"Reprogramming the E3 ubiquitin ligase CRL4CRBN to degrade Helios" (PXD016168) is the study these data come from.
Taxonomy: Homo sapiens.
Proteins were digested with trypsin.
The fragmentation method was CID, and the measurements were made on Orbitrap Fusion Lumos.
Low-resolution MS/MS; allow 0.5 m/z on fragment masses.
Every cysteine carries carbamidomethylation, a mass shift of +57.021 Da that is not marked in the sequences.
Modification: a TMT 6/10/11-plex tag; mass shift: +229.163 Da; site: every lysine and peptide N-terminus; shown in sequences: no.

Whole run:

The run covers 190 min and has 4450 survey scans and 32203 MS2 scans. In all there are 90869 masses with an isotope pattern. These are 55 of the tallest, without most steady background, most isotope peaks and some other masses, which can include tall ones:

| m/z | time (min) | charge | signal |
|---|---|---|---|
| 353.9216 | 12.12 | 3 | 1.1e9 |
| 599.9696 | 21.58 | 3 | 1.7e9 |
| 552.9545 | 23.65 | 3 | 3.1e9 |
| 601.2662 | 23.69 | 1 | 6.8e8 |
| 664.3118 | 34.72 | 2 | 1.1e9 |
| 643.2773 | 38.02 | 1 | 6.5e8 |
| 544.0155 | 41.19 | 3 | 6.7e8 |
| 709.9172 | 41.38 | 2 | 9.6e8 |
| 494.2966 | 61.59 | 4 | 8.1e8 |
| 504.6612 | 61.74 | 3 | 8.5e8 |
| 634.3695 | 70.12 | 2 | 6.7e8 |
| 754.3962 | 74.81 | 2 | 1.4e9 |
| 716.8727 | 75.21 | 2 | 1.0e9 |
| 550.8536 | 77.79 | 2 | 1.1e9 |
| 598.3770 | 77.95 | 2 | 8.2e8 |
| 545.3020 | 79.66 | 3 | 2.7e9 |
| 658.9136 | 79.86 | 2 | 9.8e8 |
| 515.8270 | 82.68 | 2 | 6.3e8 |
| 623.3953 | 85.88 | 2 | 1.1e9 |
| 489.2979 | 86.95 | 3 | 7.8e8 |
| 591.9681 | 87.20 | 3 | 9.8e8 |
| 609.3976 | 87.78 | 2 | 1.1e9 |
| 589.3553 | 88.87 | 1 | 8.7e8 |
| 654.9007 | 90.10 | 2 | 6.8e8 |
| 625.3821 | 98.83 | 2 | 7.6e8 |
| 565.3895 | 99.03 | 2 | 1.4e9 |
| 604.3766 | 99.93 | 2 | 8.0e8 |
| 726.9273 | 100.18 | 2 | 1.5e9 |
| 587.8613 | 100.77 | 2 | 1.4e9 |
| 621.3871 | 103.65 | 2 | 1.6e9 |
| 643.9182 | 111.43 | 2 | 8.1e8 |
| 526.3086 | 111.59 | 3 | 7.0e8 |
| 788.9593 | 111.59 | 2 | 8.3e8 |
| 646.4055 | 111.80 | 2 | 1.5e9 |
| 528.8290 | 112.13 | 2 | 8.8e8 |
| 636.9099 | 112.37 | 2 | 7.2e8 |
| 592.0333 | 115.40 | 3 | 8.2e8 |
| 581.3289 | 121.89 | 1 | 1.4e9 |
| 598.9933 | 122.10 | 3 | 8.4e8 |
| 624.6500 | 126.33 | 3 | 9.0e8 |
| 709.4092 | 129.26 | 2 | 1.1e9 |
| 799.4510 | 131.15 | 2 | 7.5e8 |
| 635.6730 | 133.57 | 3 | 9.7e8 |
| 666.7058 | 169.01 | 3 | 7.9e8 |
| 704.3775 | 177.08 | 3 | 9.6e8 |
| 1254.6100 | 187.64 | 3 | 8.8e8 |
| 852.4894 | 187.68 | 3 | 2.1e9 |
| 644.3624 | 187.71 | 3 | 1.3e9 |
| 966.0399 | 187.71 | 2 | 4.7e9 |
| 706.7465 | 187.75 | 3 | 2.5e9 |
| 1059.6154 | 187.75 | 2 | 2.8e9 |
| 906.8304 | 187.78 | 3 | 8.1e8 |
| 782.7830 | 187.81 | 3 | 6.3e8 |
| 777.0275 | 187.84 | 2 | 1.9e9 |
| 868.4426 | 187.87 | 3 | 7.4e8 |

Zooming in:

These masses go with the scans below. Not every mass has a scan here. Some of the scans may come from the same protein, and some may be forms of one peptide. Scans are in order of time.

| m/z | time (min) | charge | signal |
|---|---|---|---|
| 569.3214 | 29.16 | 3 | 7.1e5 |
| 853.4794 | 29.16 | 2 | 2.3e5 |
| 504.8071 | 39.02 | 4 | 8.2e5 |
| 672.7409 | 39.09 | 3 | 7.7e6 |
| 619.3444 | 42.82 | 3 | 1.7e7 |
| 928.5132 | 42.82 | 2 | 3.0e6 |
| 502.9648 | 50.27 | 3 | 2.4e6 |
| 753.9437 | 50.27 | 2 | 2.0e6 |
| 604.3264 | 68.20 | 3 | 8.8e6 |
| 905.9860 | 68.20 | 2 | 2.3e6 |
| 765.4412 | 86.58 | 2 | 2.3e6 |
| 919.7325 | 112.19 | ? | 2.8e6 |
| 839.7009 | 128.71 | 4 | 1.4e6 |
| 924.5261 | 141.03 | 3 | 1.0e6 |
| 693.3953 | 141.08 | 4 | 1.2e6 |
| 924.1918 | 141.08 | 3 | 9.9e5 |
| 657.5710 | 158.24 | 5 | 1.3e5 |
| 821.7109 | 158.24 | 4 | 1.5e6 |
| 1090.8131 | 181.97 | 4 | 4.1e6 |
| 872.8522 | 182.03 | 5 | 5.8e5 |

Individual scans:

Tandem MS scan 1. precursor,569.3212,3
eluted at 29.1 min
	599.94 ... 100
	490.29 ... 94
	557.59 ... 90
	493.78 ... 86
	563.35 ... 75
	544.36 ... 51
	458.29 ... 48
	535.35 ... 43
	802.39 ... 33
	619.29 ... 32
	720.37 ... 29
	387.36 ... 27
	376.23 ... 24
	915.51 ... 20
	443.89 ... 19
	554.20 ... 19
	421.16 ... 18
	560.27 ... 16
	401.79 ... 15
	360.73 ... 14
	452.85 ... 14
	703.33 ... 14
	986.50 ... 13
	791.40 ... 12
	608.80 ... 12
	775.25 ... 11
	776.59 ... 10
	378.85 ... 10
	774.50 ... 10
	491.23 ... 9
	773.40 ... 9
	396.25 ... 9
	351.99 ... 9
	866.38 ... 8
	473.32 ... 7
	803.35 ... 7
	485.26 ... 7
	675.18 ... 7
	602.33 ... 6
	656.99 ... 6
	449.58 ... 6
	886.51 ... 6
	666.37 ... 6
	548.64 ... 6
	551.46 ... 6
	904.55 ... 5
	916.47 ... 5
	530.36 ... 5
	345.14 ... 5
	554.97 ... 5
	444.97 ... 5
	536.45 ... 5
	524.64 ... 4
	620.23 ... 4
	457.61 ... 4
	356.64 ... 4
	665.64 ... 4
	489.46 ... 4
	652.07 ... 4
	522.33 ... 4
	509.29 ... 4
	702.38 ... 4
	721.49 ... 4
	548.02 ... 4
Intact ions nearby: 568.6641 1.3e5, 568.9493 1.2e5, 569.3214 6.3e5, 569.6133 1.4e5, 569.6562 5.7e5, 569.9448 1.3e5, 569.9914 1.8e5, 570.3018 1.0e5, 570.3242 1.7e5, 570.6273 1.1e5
Potential peptides:
1. SQSNGVLATENK (0.99)
What each peak is: {"y4^2": 360.73, "y1": 376.23, "y5^2": 396.25, "b6^2": 401.79, "y6-H2O^2": 443.89, "y6^2": 452.85, "b7^2": 458.29, "y2": 490.29, "y2 iso1": 491.23, "b8^2": 493.78, "b9-H2O^2": 535.35, "b9^2": 544.36, "parent-H2O^3": 563.35, "b10-H2O^2": 599.94, "y3-NH3": 602.33, "b10^2": 608.80, "y3": 619.29, "y3 iso1": 620.23, "y4-H2O": 702.38, "b5": 703.33, "y4": 720.37, "y4 iso1": 721.49, "y5-H2O": 773.40, "y5": 791.40, "b6": 802.39, "b6 iso1": 803.35, "y6-H2O": 886.51, "y6": 904.55, "b7": 915.51, "b7 iso1": 916.47, "b8": 986.50}

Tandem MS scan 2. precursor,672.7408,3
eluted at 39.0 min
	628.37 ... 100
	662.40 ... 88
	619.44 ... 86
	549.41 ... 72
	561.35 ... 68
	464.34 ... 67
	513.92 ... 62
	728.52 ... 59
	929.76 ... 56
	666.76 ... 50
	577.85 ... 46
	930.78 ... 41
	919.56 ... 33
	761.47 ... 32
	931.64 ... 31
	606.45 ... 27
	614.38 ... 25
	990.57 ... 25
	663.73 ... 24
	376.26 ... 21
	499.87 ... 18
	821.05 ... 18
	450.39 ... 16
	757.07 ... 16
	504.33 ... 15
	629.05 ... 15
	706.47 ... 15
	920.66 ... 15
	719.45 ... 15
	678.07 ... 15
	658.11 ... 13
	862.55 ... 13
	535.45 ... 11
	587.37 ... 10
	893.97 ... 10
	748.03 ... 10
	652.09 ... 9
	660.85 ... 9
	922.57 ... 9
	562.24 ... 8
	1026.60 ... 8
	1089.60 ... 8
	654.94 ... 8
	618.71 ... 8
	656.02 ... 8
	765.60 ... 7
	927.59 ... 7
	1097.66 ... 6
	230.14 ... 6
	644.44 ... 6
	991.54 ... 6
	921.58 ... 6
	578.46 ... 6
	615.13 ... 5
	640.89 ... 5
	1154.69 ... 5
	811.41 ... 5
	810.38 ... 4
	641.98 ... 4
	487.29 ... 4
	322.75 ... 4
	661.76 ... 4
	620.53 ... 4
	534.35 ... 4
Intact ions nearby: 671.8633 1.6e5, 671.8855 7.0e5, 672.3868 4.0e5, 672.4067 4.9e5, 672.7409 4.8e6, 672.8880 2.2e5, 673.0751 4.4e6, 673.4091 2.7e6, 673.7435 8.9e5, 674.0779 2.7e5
Potential peptides:
1. KGPGEVAGTVTGQK (0.99)
What each peak is: {"y1": 376.26, "b5^2": 464.34, "y2": 504.33, "b6^2": 513.92, "b7^2": 549.41, "y3": 561.35, "y3 iso1": 562.24, "b8^2": 577.85, "b1": 587.37, "b9-H2O^2": 619.44, "b9^2": 628.37, "b2": 644.44, "y4": 662.40, "parent-H2O^3": 666.76, "b10^2 or y12-H2O^2": 678.07, "y13-H2O^2": 706.47, "b11-H2O^2": 719.45, "b11^2": 728.52, "b12-H2O^2": 748.03, "b12^2": 757.07, "y5": 761.47, "b13^2": 821.05, "y6": 862.55, "y7": 919.56, "y7 iso1": 920.66, "b5": 927.59, "y8": 990.57, "y8 iso1": 991.54, "b6": 1026.60, "y9": 1089.60, "b7": 1097.66, "b8": 1154.69}

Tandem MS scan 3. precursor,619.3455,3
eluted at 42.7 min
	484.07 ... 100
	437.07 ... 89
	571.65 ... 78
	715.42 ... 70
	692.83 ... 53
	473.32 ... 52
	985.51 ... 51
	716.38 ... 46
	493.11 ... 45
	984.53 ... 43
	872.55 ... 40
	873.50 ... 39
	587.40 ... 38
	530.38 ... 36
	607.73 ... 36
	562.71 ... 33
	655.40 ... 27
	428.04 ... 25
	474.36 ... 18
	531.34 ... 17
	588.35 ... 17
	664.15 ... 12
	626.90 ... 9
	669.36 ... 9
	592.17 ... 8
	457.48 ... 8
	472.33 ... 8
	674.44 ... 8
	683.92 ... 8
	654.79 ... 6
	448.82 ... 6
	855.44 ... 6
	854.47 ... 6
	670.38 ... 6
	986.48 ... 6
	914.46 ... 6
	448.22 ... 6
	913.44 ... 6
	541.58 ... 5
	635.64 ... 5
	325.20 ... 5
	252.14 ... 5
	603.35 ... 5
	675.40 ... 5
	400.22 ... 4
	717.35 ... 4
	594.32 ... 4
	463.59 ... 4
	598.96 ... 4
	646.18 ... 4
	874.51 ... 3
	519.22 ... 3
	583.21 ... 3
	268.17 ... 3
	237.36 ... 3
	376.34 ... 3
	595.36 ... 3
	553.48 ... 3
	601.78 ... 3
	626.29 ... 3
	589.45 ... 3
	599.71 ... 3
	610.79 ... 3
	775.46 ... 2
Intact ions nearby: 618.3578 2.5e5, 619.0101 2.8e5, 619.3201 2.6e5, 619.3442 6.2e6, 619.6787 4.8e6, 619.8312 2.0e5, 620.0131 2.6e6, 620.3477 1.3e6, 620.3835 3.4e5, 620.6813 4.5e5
Potential peptides:
1. SDSPVPTAPTSGGPK (0.99)
What each peak is: {"y1": 376.34, "y7-H2O^2": 428.04, "y7^2": 437.07, "b7^2": 457.48, "y8^2": 472.33, "y2": 473.32, "y2 iso1": 474.36, "b8-H2O^2": 484.07, "b8^2": 493.11, "b3": 519.22, "y3": 530.38, "y10^2": 571.65, "y4": 587.40, "b10^2": 592.17, "b12^2": 664.15, "y12^2": 669.36, "y5": 674.44, "b13^2": 692.83, "b5": 715.42, "y6": 775.46, "y7": 872.55, "b7": 913.44, "b8": 984.53}

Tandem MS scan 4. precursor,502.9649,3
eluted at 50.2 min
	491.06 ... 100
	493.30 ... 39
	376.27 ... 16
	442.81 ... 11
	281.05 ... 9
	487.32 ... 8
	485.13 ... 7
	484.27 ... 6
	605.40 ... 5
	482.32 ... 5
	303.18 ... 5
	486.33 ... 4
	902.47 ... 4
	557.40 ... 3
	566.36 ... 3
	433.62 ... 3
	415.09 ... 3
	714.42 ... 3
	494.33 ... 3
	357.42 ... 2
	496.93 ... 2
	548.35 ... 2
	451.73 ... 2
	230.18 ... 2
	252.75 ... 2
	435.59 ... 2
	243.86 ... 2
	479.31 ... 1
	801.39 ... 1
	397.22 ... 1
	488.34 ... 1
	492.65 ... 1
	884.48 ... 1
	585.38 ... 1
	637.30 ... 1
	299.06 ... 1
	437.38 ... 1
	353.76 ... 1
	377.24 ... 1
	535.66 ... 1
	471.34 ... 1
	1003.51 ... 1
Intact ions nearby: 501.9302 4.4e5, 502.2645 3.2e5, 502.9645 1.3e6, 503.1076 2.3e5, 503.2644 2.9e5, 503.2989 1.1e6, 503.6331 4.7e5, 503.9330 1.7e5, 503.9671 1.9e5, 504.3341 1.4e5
Potential peptides:
1. ELIESTTQK (0.99)
What each peak is: {"y3^2": 303.18, "y1": 376.27, "y1 iso1": 377.24, "b6-H2O^2": 442.81, "y2-NH3": 487.32, "y2-NH3 iso1": 488.34, "b7-H2O^2": 493.30, "y3": 605.40, "b4": 714.42, "b6": 902.47}

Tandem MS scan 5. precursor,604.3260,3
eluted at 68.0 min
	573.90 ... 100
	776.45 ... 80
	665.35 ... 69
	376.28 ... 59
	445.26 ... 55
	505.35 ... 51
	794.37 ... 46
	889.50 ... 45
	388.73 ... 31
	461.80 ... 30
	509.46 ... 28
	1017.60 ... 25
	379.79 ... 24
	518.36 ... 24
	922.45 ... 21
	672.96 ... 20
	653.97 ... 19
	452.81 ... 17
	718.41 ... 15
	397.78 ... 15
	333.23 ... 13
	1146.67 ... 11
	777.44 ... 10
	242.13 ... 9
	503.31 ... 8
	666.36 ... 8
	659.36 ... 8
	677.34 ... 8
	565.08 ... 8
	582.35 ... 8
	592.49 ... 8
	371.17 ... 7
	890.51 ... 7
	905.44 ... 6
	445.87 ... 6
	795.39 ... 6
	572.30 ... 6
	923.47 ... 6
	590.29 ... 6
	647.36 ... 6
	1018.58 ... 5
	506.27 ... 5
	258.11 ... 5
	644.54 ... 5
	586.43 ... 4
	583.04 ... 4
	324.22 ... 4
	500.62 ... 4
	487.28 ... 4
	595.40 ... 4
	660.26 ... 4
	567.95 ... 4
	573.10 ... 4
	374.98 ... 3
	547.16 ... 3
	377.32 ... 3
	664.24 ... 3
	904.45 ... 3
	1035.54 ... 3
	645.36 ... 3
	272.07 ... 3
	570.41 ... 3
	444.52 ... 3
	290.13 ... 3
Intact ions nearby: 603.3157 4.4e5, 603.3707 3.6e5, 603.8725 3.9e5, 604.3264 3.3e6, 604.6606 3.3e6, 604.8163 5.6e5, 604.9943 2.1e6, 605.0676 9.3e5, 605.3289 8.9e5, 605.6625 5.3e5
Potential peptides:
1. SSVSSVLQECEK (0.99)
What each peak is: {"y3^2": 333.23, "y1": 376.28, "y1 iso1": 377.32, "b6-H2O^2": 379.79, "b6^2": 388.73, "y4^2": 397.78, "b7^2": 445.26, "y5^2": 461.80, "y2-H2O": 487.28, "b3": 503.31, "y2": 505.35, "y2 iso1": 506.27, "b8^2 or y6-H2O^2": 509.46, "y6^2": 518.36, "y7^2": 567.95, "b4-H2O": 572.30, "b9^2": 573.90, "b4": 590.29, "y3-H2O": 647.36, "b10^2": 653.97, "b5-H2O": 659.36, "b5-H2O iso1": 660.26, "y3": 665.35, "y3 iso1": 666.36, "b5": 677.34, "b11^2": 718.41, "b6": 776.45, "b6 iso1": 777.44, "y4": 794.37, "y4 iso1": 795.39, "b7": 889.50, "b7 iso1": 890.51, "y5-H2O": 904.45, "y5-NH3": 905.44, "y5": 922.45, "y5 iso1": 923.47, "b8": 1017.60, "b8 iso1": 1018.58, "y6": 1035.54, "b9": 1146.67}

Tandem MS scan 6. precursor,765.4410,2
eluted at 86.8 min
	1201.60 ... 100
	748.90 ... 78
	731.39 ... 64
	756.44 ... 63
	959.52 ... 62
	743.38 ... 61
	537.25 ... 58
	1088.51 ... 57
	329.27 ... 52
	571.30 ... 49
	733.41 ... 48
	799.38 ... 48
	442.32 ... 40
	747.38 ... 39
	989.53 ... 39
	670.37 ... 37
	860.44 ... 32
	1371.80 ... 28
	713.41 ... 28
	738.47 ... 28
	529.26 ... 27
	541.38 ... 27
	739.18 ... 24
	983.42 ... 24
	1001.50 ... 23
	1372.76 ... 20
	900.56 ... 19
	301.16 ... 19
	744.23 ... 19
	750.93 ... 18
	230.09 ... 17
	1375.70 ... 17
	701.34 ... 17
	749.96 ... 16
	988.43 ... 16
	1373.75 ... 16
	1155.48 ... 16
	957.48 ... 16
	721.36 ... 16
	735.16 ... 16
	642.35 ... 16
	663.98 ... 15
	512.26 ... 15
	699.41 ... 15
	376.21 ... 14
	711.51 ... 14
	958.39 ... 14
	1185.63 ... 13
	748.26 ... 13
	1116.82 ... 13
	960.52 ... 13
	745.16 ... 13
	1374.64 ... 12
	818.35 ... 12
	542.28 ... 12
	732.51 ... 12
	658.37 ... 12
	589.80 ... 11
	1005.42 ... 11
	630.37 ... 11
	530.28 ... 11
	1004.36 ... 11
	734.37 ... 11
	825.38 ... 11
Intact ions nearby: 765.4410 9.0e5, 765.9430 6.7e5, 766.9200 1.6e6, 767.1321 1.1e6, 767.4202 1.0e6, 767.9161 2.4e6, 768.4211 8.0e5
Potential peptides:
1. VLEVETTPGSLR (0.99)
What each peak is: {"a1": 301.16, "b1": 329.27, "b2": 442.32, "y5-NH3": 512.26, "y5": 529.26, "y5 iso1": 530.28, "b3": 571.30, "y6": 630.37, "a4": 642.35, "b4": 670.37, "y7": 731.39, "y7 iso1": 732.51, "parent-H2O^2": 756.44, "b5": 799.38, "y8": 860.44, "b6": 900.56, "y9": 959.52, "y9 iso1": 960.52, "b7-H2O": 983.42, "b7": 1001.50, "y10": 1088.51, "b9": 1155.48, "y11": 1201.60}

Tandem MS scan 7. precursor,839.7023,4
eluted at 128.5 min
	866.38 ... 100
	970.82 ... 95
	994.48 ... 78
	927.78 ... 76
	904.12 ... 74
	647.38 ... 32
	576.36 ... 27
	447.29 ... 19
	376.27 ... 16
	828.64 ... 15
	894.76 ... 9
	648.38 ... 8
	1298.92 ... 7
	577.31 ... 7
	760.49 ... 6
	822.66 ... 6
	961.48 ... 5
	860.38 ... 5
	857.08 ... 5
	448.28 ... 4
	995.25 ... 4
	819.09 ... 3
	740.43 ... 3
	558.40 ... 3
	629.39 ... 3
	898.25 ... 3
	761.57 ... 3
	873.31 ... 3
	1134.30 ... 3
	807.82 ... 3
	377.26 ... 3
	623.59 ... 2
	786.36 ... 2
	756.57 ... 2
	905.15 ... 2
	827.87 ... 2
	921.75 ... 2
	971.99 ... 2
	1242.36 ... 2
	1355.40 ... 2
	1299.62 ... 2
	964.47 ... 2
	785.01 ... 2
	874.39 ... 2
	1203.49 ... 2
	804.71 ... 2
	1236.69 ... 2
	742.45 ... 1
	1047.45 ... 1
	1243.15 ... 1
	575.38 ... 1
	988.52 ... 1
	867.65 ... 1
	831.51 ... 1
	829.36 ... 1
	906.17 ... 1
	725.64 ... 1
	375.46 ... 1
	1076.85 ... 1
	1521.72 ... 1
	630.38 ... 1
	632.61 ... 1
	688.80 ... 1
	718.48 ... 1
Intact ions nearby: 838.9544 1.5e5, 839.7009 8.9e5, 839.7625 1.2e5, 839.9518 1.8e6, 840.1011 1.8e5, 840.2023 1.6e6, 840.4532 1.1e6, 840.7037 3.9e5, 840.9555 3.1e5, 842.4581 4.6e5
Potential peptides:
1. GLPVGSPPESIISPHHTSEDSELIAEAK (0.99)
What each peak is: {"y1": 376.27, "y1 iso1": 377.26, "y2": 447.29, "y2 iso1": 448.28, "y3-H2O": 558.40, "y3": 576.36, "y3 iso1": 577.31, "y4-H2O": 629.39, "y4-H2O iso1": 630.38, "y4": 647.38, "y4 iso1": 648.38, "b6": 740.43, "y5": 760.49, "b22^3": 828.64, "b23^3": 866.38, "b24^3": 904.12, "b25^3": 927.78, "b26^3": 970.82, "b27^3": 994.48, "b20^2": 1134.30, "b22^2": 1242.36, "b23^2": 1298.92}

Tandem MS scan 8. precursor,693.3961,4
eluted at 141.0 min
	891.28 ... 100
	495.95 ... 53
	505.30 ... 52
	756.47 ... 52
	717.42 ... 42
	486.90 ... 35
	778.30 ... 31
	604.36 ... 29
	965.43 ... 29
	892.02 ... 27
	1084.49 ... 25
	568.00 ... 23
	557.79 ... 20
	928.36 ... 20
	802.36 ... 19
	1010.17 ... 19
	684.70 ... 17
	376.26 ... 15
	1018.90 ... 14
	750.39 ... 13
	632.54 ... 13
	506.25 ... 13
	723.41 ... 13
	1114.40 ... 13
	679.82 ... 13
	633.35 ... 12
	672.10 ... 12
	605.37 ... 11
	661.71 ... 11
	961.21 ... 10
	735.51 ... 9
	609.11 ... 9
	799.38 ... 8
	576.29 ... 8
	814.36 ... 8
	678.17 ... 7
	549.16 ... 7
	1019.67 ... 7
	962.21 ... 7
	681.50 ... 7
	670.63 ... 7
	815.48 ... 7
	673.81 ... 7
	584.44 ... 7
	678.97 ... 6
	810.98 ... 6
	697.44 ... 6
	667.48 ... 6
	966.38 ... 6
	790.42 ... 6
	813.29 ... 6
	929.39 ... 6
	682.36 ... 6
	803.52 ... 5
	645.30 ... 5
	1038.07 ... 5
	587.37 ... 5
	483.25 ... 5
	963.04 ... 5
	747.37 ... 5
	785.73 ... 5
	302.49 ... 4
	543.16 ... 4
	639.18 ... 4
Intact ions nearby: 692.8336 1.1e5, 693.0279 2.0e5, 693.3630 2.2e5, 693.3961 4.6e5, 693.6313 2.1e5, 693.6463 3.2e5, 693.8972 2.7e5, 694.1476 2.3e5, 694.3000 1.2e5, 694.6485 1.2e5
Potential peptides:
1. LQLLPPSRPPPEPEPGTMVEK (0.99)
What each peak is: {"y1": 376.26, "y7^2": 495.95, "y2": 505.30, "y2 iso1": 506.25, "b8^2": 568.00, "b3": 584.44, "y3-NH3": 587.37, "y3": 604.36, "y3 iso1": 605.37, "b4": 697.44, "y4-H2O": 717.42, "y4": 735.51, "b12^2": 778.30, "b14^2": 891.28, "b17^2": 1018.90, "b18^2": 1084.49}

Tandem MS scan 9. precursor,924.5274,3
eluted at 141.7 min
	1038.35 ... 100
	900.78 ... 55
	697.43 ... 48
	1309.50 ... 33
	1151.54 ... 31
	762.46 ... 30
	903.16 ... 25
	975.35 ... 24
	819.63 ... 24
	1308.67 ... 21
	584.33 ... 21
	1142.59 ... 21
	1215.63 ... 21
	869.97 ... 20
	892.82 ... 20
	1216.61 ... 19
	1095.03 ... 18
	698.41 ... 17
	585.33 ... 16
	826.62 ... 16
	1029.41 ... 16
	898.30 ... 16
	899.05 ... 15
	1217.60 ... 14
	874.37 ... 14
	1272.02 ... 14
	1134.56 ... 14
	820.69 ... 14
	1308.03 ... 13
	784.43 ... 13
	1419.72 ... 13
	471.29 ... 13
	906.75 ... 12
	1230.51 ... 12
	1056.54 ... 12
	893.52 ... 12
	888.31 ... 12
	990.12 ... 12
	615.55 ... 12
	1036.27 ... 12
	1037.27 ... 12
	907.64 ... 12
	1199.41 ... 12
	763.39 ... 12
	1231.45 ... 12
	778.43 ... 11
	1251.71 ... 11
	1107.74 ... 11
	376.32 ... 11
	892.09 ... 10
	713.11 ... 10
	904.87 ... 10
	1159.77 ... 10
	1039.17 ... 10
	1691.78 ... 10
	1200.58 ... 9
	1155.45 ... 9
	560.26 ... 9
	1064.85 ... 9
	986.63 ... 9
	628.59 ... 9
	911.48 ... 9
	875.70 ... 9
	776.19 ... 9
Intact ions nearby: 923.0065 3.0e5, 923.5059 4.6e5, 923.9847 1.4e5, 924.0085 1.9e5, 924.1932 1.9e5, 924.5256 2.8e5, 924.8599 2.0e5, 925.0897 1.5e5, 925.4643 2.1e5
Potential peptides:
1. LQLLPPSRPPPEPEPGTMVEK selected as M+1 (0.99)
What each peak is: {"y1": 376.32, "b2": 471.29, "y8^2": 560.26, "b3": 584.33, "b4": 697.43, "b4 iso1": 698.41, "b12^2": 778.43, "b13^2": 826.62, "y6": 893.52, "b8": 1134.56}

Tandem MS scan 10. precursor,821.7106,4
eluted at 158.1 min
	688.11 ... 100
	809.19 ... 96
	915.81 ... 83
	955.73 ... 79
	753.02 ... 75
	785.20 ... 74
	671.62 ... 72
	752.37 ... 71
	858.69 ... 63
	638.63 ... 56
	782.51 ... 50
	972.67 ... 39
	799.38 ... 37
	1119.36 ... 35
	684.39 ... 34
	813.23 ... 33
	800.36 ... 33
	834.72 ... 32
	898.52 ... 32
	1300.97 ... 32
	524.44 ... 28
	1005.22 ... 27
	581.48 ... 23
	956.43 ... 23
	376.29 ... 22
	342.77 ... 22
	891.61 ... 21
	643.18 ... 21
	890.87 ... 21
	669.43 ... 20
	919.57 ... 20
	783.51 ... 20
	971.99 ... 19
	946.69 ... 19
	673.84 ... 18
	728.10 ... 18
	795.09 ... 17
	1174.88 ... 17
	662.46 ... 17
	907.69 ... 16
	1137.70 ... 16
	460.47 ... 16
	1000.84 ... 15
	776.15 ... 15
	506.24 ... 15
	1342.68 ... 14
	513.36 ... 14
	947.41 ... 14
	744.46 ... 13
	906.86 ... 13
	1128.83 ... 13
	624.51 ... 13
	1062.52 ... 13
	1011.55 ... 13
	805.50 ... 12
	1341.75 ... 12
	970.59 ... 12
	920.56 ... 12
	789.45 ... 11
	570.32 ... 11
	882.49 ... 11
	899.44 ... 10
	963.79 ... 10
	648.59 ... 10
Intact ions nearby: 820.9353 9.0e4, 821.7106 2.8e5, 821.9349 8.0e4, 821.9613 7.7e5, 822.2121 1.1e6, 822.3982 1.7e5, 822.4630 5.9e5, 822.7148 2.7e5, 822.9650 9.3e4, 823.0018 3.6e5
Potential peptides:
1. VLQVLHQNNVELVNIGGTDIVDGNHK (0.99)
What each peak is: {"y4^2": 342.77, "y1": 376.29, "b6^2": 460.47, "y7^2": 506.24, "y2": 513.36, "b7^2": 524.44, "b3": 570.32, "b8^2": 581.48, "b9^2": 638.63, "b4": 669.43, "y11^2": 671.62, "y4": 684.39, "b10^2": 688.11, "y12^2": 728.10, "b11^2": 752.37, "b5": 782.51, "b5 iso1": 783.51, "y13^2": 785.20, "y5": 799.38, "b12^2": 809.19, "y14^2 or y21^3": 834.72, "b13^2": 858.69, "y15^2": 890.87, "y6": 898.52, "y6 iso1": 899.44, "b14^2": 915.81, "b6": 919.57, "b6 iso1": 920.56, "y16-H2O^2": 946.69, "y16^2": 955.73, "b15^2": 971.99, "b16^2": 1000.84, "y17^2": 1005.22, "y7": 1011.55, "y18^2": 1062.52, "y19^2": 1119.36, "b22^2": 1300.97, "y11": 1341.75}

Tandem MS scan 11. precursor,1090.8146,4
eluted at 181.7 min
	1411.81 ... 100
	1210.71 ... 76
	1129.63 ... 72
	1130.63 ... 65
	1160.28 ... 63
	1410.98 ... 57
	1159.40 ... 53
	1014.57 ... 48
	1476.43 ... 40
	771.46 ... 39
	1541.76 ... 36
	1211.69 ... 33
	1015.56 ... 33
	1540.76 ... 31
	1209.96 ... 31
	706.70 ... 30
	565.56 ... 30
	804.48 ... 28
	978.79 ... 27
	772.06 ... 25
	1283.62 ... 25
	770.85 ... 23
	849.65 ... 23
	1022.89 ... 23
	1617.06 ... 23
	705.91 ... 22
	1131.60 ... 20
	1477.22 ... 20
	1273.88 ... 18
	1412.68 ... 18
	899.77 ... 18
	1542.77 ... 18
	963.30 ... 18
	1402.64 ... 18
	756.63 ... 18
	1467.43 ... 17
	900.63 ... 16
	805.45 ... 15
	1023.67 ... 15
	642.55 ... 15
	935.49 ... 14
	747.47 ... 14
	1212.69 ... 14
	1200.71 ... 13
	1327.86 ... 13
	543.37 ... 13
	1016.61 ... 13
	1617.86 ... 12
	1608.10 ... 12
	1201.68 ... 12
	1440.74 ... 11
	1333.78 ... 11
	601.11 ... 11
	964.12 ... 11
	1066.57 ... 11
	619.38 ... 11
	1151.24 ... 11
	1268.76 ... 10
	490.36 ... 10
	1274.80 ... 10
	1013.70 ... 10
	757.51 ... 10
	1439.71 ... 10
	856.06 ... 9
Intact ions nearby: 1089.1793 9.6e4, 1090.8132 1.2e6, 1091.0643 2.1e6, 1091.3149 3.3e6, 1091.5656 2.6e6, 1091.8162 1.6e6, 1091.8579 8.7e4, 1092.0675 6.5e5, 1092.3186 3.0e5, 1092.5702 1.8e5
Potential peptides:
1. TLVVQDEPVGGDTPASFTPYSTATGQTPLAPEVGGAENK (0.99)
What each peak is: {"y2": 490.36, "b3": 543.37, "y9^2": 565.56, "y10^2": 601.11, "y3": 619.38, "b4": 642.55, "y12^2": 705.91, "y5": 747.47, "y13^2": 756.63, "y6": 804.48, "y6 iso1": 805.45, "y16^2": 899.77, "b7": 1014.57, "b7 iso1": 1015.56, "y9": 1129.63, "y9 iso1": 1130.63, "y21^2": 1159.40, "y10": 1200.71, "y10 iso1": 1201.68, "y22^2": 1209.96, "b9": 1210.71, "b9 iso1": 1211.69, "y23^2": 1283.62, "y26^2": 1410.98, "a12": 1411.81, "b12": 1439.71, "b13": 1540.76, "b13 iso1": 1541.76}

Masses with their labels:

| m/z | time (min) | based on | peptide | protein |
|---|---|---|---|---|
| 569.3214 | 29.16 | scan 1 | SQSNGVLATENK | KDM3B |
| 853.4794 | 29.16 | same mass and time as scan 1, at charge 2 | SQSNGVLATENK | KDM3B |
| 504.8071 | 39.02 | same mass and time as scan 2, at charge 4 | KGPGEVAGTVTGQK | METTL3 |
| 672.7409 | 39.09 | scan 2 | KGPGEVAGTVTGQK | METTL3 |
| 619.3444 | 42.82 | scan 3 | SDSPVPTAPTSGGPK | METTL3 |
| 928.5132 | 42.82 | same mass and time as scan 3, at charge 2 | SDSPVPTAPTSGGPK | METTL3 |
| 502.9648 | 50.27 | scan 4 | ELIESTTQK | PARP14 |
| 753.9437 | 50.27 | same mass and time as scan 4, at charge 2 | ELIESTTQK | PARP14 |
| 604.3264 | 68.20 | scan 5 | SSVSSVLQECEK | PARP14 |
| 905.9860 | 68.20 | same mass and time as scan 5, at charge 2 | SSVSSVLQECEK | PARP14 |
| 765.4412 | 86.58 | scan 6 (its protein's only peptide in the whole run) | VLEVETTPGSLR | MCM9 (rests on one peptide) |
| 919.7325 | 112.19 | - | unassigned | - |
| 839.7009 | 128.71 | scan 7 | GLPVGSPPESIISPHHTSEDSELIAEAK | UTRN |
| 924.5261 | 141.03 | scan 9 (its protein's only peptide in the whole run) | LQLLPPSRPPPEPEPGTMVEK selected as M+1 | GRAMD1A (rests on one peptide) |
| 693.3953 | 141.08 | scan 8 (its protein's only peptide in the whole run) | LQLLPPSRPPPEPEPGTMVEK | GRAMD1A (rests on one peptide) |
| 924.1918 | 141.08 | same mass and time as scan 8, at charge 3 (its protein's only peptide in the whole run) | LQLLPPSRPPPEPEPGTMVEK | GRAMD1A (rests on one peptide) |
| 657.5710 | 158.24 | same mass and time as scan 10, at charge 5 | VLQVLHQNNVELVNIGGTDIVDGNHK | UTRN |
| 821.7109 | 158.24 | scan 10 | VLQVLHQNNVELVNIGGTDIVDGNHK | UTRN |
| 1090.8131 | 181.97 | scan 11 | TLVVQDEPVGGDTPASFTPYSTATGQTPLAPEVGGAENK | KDM3B |
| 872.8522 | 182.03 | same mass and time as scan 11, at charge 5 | TLVVQDEPVGGDTPASFTPYSTATGQTPLAPEVGGAENK | KDM3B |

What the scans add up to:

- Scans 1 and 11: 2 peptides of Lysine-specific demethylase 3B (KDM3B, Q7LBC6). These scans cover residues 366-404 and 490-501 of its 1761 residues.
- Scans 2 and 3: 2 peptides of N(6)-adenosine-methyltransferase catalytic subunit METTL3 (METTL3, Q86U44). These scans cover residues 48-62 and 164-177 of its 580 residues.
- Scans 4 and 5: 2 peptides of Protein mono-ADP-ribosyltransferase PARP14 (PARP14, Q460N5). These scans cover residues 451-459 and 1309-1320 of its 1801 residues.
- Scans 7 and 10: 2 peptides of Utrophin (UTRN, P46939). These scans cover residues 96-121 and 3292-3319 of its 3433 residues.